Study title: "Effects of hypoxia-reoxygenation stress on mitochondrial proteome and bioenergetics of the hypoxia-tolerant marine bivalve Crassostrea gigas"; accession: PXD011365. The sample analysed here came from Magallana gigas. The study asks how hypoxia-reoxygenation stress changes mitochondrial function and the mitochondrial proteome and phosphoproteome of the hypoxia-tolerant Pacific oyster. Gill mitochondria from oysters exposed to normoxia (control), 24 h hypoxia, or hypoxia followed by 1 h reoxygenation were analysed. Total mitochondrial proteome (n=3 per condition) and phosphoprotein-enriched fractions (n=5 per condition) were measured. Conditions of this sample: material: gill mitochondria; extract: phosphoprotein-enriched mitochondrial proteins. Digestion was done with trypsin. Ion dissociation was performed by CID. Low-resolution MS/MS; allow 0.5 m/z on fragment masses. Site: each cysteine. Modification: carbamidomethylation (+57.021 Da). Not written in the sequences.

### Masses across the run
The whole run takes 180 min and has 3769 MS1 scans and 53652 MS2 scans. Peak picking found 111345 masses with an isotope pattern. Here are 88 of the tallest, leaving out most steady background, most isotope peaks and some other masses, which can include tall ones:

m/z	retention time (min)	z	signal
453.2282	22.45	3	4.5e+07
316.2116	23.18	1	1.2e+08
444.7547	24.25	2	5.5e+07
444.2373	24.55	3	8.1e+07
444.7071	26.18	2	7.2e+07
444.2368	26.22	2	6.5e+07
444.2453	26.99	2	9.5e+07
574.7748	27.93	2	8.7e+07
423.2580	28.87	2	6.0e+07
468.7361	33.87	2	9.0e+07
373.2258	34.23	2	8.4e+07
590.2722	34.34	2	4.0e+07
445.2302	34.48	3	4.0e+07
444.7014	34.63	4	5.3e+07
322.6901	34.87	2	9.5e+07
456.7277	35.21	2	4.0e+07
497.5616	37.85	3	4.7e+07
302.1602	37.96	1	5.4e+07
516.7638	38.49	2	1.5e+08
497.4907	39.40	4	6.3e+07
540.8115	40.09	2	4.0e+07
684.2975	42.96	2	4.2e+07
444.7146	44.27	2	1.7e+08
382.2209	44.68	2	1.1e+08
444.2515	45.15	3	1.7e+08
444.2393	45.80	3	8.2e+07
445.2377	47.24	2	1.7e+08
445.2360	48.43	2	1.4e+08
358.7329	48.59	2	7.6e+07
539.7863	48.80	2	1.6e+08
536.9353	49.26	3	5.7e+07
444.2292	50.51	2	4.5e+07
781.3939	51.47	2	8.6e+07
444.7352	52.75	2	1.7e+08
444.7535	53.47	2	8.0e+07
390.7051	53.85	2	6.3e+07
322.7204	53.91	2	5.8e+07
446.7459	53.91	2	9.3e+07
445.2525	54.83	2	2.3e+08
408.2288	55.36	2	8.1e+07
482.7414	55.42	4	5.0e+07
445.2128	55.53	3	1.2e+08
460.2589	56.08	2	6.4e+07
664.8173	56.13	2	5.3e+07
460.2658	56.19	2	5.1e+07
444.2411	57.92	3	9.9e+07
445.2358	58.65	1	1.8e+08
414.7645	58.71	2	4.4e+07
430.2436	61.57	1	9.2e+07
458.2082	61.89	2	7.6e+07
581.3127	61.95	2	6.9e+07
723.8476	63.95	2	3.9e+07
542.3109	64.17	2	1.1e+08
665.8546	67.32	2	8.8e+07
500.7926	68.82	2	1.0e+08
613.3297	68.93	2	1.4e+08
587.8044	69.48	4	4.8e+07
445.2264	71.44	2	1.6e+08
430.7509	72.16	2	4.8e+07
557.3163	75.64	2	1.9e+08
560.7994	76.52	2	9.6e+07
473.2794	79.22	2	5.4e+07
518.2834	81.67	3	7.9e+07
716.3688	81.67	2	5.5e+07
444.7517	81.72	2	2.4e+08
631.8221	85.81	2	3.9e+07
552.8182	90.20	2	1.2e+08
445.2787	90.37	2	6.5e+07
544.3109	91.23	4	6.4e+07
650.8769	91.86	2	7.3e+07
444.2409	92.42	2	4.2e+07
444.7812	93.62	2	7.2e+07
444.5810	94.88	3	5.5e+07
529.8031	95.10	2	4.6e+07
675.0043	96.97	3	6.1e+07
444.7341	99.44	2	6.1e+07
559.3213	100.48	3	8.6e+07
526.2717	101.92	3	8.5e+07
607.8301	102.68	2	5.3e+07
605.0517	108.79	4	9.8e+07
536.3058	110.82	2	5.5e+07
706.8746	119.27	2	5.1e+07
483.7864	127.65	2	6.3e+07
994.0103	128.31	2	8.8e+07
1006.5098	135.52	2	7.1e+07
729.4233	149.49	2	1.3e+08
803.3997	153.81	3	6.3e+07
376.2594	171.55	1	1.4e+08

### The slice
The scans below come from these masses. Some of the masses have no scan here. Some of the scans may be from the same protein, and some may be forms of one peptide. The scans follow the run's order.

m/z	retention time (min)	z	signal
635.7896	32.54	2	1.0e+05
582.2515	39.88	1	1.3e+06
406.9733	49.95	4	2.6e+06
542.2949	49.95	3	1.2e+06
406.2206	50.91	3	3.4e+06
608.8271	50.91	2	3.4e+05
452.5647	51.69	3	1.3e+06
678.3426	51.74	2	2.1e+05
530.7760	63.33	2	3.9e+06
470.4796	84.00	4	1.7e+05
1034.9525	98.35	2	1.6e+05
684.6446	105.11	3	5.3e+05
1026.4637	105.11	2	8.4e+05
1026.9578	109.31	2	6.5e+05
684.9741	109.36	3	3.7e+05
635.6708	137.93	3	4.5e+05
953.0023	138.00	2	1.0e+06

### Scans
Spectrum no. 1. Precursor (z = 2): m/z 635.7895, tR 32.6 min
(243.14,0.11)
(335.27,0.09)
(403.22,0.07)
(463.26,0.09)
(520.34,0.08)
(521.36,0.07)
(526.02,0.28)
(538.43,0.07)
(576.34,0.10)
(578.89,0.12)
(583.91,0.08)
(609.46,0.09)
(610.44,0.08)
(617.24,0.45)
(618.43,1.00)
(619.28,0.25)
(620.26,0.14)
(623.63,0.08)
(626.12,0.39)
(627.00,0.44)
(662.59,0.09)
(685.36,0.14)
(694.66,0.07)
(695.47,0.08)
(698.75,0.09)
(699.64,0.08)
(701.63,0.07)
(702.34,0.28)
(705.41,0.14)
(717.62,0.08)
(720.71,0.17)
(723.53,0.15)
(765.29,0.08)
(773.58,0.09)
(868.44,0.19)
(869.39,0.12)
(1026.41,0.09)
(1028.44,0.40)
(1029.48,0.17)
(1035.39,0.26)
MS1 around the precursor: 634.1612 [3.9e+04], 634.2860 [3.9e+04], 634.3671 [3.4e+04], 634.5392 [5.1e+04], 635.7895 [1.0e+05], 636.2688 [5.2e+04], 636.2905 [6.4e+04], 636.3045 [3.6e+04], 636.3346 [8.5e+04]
Possible identities: {"NQCYELQSTK": "99%"}
Labelled peaks:
- b(2), 243.14
- y(3), 335.27
- b(3), 403.22
- y(4), 463.26
- y(5), 576.34
- y(9)^2, 578.89
- precursor-H2O^2, 627.00
- y(6), 705.41
- y(7), 868.44
- y(7)+i, 869.39
- y(8), 1028.44
- y(8)+i, 1029.48

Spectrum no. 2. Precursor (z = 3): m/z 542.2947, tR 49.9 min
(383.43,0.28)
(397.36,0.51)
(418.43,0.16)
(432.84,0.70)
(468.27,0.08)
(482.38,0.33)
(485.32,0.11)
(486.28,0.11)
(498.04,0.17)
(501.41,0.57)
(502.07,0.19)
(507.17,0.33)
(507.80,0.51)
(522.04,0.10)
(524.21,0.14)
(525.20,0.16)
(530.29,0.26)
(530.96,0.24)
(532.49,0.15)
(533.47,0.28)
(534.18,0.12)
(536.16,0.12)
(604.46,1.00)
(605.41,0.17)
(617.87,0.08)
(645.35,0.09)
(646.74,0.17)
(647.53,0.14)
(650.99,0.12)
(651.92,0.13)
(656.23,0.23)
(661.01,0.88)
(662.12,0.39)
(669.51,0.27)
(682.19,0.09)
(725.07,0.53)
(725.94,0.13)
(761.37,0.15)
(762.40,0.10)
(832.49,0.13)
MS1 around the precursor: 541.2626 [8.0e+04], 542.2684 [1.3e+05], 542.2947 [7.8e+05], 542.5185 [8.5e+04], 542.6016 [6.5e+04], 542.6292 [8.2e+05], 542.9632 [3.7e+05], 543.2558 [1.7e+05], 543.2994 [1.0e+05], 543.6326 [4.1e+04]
Possible identities: {"LRSEGLHAVDEIKAS": "99%"}
Labelled peaks:
- b(7)^2, 397.36
- b(8)^2, 432.84
- b(4)-H2O, 468.27
- b(9)^2, 482.38
- y(9)^2, 485.32
- b(5)-H2O, 525.20
- b(11)^2, 604.46
- b(6), 656.23
- b(12)^2, 661.01
- b(13)^2, 725.07
- y(7), 761.37
- y(8), 832.49

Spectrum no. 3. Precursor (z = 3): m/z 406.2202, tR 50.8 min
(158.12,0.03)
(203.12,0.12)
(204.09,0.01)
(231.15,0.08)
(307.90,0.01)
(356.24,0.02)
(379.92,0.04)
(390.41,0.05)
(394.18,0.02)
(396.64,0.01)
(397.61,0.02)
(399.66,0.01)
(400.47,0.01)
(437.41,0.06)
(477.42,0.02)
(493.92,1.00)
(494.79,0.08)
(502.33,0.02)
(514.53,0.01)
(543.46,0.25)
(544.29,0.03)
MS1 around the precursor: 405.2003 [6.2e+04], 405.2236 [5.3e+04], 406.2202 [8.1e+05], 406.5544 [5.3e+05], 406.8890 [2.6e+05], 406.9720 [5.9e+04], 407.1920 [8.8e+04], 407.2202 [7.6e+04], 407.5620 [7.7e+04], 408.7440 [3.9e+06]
Possible identities: {"MVLDGEIQRR": "90%"}
Labelled peaks:
- y(1)-NH3, 158.12
- a(2), 203.12
- b(2), 231.15
- y(7)^2, 437.41
- y(8)^2, 493.92
- y(9)^2, 543.46

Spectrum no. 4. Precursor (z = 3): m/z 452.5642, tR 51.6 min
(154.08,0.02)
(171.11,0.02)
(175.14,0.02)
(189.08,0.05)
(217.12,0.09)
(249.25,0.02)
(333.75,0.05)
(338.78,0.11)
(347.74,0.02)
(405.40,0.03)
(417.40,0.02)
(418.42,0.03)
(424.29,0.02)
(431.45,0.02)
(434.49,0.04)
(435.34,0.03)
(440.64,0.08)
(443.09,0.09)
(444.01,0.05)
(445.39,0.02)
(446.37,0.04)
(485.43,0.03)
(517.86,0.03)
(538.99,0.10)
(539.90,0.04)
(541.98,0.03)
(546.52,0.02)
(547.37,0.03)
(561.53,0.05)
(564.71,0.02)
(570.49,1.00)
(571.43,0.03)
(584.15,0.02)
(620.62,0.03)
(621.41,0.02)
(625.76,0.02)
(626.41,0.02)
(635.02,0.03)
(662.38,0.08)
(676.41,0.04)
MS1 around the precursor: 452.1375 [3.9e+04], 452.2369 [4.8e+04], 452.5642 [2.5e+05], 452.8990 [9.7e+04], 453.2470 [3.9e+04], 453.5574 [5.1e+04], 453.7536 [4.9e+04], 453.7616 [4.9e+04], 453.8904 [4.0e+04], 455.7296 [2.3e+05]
Possible identities: {"SEGLHAVDEIKAS": "99%"}
Labelled peaks:
- a(2), 189.08
- b(2), 217.12
- b(7)-H2O^2, 338.78
- b(8)^2, 405.40
- y(4), 418.42
- y(9)^2, 485.43
- y(10)^2, 541.98
- y(5), 547.37
- y(11)^2, 570.49
- y(12)^2, 635.02
- y(6), 662.38
- b(7)-H2O, 676.41

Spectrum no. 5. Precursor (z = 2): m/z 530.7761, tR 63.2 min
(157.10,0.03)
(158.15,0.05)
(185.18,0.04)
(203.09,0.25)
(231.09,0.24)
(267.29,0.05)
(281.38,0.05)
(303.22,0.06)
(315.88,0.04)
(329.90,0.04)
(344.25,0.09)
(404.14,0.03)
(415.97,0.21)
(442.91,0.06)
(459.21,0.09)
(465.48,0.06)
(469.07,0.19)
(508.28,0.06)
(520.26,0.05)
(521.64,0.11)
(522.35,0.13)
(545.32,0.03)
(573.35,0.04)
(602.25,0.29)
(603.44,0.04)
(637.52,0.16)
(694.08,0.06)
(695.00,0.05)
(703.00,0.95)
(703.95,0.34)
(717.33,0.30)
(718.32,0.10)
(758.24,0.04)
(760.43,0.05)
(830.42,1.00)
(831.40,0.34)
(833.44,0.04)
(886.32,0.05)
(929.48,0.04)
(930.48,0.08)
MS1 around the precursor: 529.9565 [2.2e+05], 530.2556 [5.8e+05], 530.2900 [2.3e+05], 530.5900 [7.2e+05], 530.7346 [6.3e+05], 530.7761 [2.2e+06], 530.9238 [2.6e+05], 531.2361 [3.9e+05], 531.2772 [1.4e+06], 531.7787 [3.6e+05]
Compared with scan 3, this peptide measures about 156.10 Da lighter. Recurring here: scan 3's b(2). Moved by the same mass, divided by the ion's charge: that scan's y(8)^2 to 415.97 (y(7)^2 here), y(9)^2 to 465.48 (y(8)^2 here).
Possible identities: {"MVLDGEIQR": "99%"}
Labelled peaks:
- y(1)-H2O, 157.10
- y(1)-NH3, 158.15
- a(2), 203.09
- b(2), 231.09
- y(2), 303.22
- b(3), 344.25
- y(7)^2, 415.97
- b(4), 459.21
- y(8)^2, 465.48
- precursor-H2O^2, 521.64
- y(4), 545.32
- y(5), 602.25
- y(5)+i, 603.44
- y(6), 717.33
- y(6)+i, 718.32
- b(7), 758.24
- y(7), 830.42
- y(7)+i, 831.40
- b(8), 886.32
- y(8), 929.48

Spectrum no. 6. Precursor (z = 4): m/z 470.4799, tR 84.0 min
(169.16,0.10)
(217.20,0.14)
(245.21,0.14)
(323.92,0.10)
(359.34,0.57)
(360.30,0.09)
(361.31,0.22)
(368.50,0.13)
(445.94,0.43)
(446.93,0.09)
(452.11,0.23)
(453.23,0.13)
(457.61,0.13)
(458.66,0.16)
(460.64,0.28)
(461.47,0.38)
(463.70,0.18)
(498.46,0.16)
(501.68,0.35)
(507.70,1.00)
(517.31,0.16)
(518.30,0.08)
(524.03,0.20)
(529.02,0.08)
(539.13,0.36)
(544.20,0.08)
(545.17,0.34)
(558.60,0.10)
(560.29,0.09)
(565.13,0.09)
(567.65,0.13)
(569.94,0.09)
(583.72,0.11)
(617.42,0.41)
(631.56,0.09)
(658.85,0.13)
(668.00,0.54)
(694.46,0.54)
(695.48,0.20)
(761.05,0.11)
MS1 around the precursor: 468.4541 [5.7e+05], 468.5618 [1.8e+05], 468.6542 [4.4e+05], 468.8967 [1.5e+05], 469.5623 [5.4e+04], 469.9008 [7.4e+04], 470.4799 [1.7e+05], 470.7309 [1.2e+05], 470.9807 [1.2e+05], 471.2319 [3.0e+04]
Possible identities: {"DMIVMHHNVGVTWPDK": "90%"}
Labelled peaks:
- y(2)-NH3, 245.21
- y(5)^2, 323.92
- y(3), 359.34
- b(12)^3, 445.94
- b(13)^3 or y(13)^3, 507.70
- b(9)^2, 539.13
- y(4), 545.17
- b(10)^2 or y(10)-H2O^2, 567.65
- b(11)^2, 617.42
- b(12)-H2O^2, 658.85
- b(12)^2, 668.00
- b(13)^2, 761.05

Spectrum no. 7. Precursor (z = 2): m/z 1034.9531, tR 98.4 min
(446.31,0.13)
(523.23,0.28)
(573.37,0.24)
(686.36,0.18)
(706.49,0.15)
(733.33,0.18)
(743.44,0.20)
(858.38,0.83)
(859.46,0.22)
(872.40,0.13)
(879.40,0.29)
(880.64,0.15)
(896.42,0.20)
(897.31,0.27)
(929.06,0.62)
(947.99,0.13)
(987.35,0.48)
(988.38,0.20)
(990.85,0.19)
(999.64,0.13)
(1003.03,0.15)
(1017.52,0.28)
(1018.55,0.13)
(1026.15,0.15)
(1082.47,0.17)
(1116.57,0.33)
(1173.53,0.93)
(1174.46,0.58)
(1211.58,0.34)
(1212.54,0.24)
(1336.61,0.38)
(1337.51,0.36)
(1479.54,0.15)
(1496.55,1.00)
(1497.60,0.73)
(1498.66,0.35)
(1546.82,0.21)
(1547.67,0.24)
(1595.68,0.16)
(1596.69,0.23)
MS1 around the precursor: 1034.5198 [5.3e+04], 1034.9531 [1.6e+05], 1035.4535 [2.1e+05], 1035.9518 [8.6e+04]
Possible identities: {"VINFVCYGEEN[Deamidated]GYSAM[Oxidation]AK": "98%"}
Labelled peaks:
- a(4), 446.31
- y(5), 523.23
- b(5), 573.37
- y(6), 686.36
- b(6), 733.33
- y(7), 743.44
- y(8), 858.38
- y(8)+i, 859.46
- b(7)-NH3, 879.40
- b(7), 896.42
- y(16)^2, 929.06
- y(9), 987.35
- y(9)+i, 988.38
- precursor-H2O^2, 1026.15
- b(9), 1082.47
- y(10), 1116.57
- y(11), 1173.53
- y(11)+i, 1174.46
- b(10), 1211.58
- b(10)+i, 1212.54
- y(12), 1336.61
- y(12)+i, 1337.51
- y(13)-NH3, 1479.54
- y(13), 1496.55
- y(13)+i, 1497.60
- b(13), 1546.82
- b(13)+i, 1547.67
- y(14), 1595.68

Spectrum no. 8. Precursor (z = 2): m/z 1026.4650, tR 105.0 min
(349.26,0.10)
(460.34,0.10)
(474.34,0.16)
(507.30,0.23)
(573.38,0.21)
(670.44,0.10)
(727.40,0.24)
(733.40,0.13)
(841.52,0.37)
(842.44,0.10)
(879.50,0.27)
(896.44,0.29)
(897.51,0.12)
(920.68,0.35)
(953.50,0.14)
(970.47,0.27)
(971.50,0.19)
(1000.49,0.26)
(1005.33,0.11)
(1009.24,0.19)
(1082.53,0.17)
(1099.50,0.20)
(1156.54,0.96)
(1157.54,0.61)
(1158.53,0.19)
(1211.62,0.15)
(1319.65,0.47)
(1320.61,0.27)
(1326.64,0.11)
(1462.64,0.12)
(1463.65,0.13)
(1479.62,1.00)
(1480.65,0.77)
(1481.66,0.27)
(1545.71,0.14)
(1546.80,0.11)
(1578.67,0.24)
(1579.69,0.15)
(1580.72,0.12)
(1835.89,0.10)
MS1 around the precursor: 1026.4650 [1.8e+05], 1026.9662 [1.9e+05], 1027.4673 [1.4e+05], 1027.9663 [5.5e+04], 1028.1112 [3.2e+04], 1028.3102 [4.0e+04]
Against scan 7, the neutral mass is about 16.98 Da lighter. The peaks in common include that scan's b(5), b(6), b(7), b(9) and b(10). Moved by the same mass: scan 7's y(8) to 841.52, y(9) to 970.47, y(10) to 1099.50, y(11) to 1156.54, y(12) to 1319.65.
Possible identities: {"VINFVCYGEENGYSAMAK": "99%"}
Labelled peaks:
- y(3), 349.26
- b(4), 474.34
- y(5), 507.30
- b(5), 573.38
- y(6), 670.44
- y(7), 727.40
- b(6), 733.40
- y(8), 841.52
- y(8)+i, 842.44
- b(7)-NH3, 879.50
- b(7), 896.44
- b(7)+i, 897.51
- y(16)^2, 920.68
- b(8), 953.50
- y(9), 970.47
- y(9)+i, 971.50
- b(9), 1082.53
- y(10), 1099.50
- y(11), 1156.54
- y(11)+i, 1157.54
- b(10), 1211.62
- y(12), 1319.65
- y(12)+i, 1320.61
- y(13)-NH3, 1462.64
- y(13)-NH3+i, 1463.65
- y(13), 1479.62
- y(13)+i, 1480.65
- b(13), 1545.71
- b(13)+i, 1546.80
- y(14), 1578.67
- y(14)+i, 1579.69

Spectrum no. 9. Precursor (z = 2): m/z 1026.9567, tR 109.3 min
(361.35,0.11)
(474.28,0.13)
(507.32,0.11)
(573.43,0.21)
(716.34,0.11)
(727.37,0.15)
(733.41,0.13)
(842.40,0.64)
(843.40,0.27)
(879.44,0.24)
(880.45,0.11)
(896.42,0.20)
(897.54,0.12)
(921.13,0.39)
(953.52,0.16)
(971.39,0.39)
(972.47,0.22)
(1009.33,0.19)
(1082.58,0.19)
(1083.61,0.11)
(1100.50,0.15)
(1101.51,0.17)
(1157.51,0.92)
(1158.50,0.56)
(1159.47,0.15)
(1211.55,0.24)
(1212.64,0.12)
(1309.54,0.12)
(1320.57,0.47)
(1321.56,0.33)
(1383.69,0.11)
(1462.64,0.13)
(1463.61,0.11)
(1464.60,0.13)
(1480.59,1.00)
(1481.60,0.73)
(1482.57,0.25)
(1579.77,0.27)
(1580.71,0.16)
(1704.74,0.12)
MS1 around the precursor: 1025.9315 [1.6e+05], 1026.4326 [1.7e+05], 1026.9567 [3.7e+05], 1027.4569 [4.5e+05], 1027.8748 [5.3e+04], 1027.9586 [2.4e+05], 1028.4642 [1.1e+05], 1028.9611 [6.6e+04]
Compared with scan 8, this peptide measures about 0.98 Da heavier. Shared peaks include that scan's b(6), b(7), b(8), b(9), b(10), y(5), y(7) and y(16)^2.
Possible identities: {"VINFVCYGEEN[Deamidated]GYSAMAK": "99%"}
Labelled peaks:
- b(4), 474.28
- y(5), 507.32
- b(5), 573.43
- b(6)-NH3, 716.34
- y(7), 727.37
- b(6), 733.41
- y(8), 842.40
- y(8)+i, 843.40
- b(7)-NH3, 879.44
- b(7)-NH3+i, 880.45
- b(7), 896.42
- b(7)+i, 897.54
- y(16)^2, 921.13
- b(8), 953.52
- y(9), 971.39
- y(9)+i, 972.47
- b(9), 1082.58
- b(9)+i, 1083.61
- y(10), 1100.50
- y(11), 1157.51
- y(11)+i, 1158.50
- b(10), 1211.55
- b(10)+i, 1212.64
- b(11)-NH3, 1309.54
- y(12), 1320.57
- y(12)+i, 1321.56
- b(12), 1383.69
- y(13)-H2O, 1462.64
- y(13), 1480.59
- y(13)+i, 1481.60
- y(14), 1579.77
- y(14)+i, 1580.71
- b(15), 1704.74

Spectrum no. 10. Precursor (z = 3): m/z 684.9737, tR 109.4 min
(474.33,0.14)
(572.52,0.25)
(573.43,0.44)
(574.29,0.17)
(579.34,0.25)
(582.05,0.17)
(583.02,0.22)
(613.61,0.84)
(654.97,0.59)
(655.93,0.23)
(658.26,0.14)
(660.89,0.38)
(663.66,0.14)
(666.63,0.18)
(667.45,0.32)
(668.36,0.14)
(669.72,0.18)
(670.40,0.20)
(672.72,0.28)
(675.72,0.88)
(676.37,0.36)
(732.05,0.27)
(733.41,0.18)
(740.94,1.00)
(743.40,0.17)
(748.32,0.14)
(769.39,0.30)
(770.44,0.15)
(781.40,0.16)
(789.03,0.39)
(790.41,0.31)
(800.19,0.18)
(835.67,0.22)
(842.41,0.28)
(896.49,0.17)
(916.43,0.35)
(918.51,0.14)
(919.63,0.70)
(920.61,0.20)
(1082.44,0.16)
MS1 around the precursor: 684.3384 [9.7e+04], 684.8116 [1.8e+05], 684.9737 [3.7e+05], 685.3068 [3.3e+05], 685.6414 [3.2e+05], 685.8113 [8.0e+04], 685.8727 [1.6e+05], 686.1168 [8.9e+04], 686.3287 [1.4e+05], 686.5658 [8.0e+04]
The same neutral mass as scan 9, at another charge and at about the same time. Recurring here: that scan's b(4), b(5), b(6), b(7), b(9) and y(8).
Possible identities: {"VINFVCYGEEN[Deamidated]GYSAMAK": "85%", "anything else": "15%"}
Labelled peaks:
- b(4), 474.33
- b(5), 573.43
- b(5)+i, 574.29
- y(11)^2, 579.34
- b(11)-H2O^2, 654.97
- y(12)^2, 660.89
- y(6), 670.40
- b(6), 733.41
- y(13)^2, 740.94
- y(14)^2, 790.41
- y(8), 842.41
- b(7), 896.49
- b(16)^2, 918.51
- b(9), 1082.44

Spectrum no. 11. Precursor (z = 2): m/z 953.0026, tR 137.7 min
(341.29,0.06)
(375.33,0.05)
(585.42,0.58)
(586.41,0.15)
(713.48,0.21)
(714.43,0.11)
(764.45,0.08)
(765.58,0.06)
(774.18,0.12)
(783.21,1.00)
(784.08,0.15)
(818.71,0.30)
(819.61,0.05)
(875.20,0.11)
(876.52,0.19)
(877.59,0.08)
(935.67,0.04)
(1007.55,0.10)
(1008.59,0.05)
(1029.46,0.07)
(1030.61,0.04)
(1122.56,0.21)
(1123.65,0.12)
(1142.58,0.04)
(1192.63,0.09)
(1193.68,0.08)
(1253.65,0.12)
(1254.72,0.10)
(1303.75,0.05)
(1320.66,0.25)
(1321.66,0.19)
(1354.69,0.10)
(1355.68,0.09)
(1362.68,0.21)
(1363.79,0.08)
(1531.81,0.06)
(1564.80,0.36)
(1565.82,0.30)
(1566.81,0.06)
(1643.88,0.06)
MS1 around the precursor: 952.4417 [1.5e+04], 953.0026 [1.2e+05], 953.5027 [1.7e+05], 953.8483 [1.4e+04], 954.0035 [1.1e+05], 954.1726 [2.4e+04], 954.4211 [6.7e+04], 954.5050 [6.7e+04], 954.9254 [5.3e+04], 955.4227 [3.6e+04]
Possible identities: {"GVLAPLTMDMYQPILSR": "99%"}
Labelled peaks:
- b(4), 341.29
- y(3), 375.33
- y(5), 585.42
- y(5)+i, 586.41
- y(6), 713.48
- y(6)+i, 714.43
- y(13)-H2O^2, 774.18
- y(13)^2, 783.21
- y(14)^2, 818.71
- y(15)^2, 875.20
- y(7), 876.52
- y(7)+i, 877.59
- y(8), 1007.55
- y(8)+i, 1008.59
- b(10), 1029.46
- b(10)+i, 1030.61
- y(9), 1122.56
- y(9)+i, 1123.65
- b(11), 1192.63
- b(11)+i, 1193.68
- y(10), 1253.65
- y(10)+i, 1254.72
- b(12)-NH3, 1303.75
- b(12), 1320.66
- b(12)+i, 1321.66
- y(11), 1354.69
- y(11)+i, 1355.68
- y(13), 1564.80
- y(13)+i, 1565.82
- b(15), 1643.88

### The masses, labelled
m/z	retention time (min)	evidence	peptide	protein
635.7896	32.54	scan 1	NQCYELQSTK	Neuroglobin-1 (K1RX51)
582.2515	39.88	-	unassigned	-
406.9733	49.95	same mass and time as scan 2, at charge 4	LRSEGLHAVDEIKAS	Alpha-aminoadipic semialdehyde synthase, mitochondrial (K1Q1Q9)
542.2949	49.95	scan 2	LRSEGLHAVDEIKAS	Alpha-aminoadipic semialdehyde synthase, mitochondrial (K1Q1Q9)
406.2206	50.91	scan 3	MVLDGEIQRR	Alpha-aminoadipic semialdehyde synthase, mitochondrial (K1Q1Q9)
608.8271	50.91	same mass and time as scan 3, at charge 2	MVLDGEIQRR	Alpha-aminoadipic semialdehyde synthase, mitochondrial (K1Q1Q9)
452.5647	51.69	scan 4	SEGLHAVDEIKAS	Alpha-aminoadipic semialdehyde synthase, mitochondrial (K1Q1Q9)
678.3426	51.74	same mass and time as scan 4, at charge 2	SEGLHAVDEIKAS	Alpha-aminoadipic semialdehyde synthase, mitochondrial (K1Q1Q9)
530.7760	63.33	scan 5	MVLDGEIQR	Alpha-aminoadipic semialdehyde synthase, mitochondrial (K1Q1Q9)
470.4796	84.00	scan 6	DMIVMHHNVGVTWPDK	Alpha-aminoadipic semialdehyde synthase, mitochondrial (K1Q1Q9)
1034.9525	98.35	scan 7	VINFVCYGEEN[Deamidated]GYSAM[Oxidation]AK	Alpha-aminoadipic semialdehyde synthase, mitochondrial (K1Q1Q9)
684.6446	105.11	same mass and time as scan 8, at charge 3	VINFVCYGEENGYSAMAK	Alpha-aminoadipic semialdehyde synthase, mitochondrial (K1Q1Q9)
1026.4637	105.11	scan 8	VINFVCYGEENGYSAMAK	Alpha-aminoadipic semialdehyde synthase, mitochondrial (K1Q1Q9)
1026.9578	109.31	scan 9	VINFVCYGEEN[Deamidated]GYSAMAK	Alpha-aminoadipic semialdehyde synthase, mitochondrial (K1Q1Q9)
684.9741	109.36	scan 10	VINFVCYGEEN[Deamidated]GYSAMAK	Alpha-aminoadipic semialdehyde synthase, mitochondrial (K1Q1Q9)
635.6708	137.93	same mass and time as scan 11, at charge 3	GVLAPLTMDMYQPILSR	Alpha-aminoadipic semialdehyde synthase, mitochondrial (K1Q1Q9)
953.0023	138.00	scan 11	GVLAPLTMDMYQPILSR	Alpha-aminoadipic semialdehyde synthase, mitochondrial (K1Q1Q9)

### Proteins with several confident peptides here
- Scans 2, 3, 4, 5, 6, 7, 8, 9, 10 and 11: 7 peptides of Alpha-aminoadipic semialdehyde synthase, mitochondrial (CGI_10022642, K1Q1Q9, Magallana gigas). These scans cover residues 815-830, 836-853 and 865-906 of its 906 residues.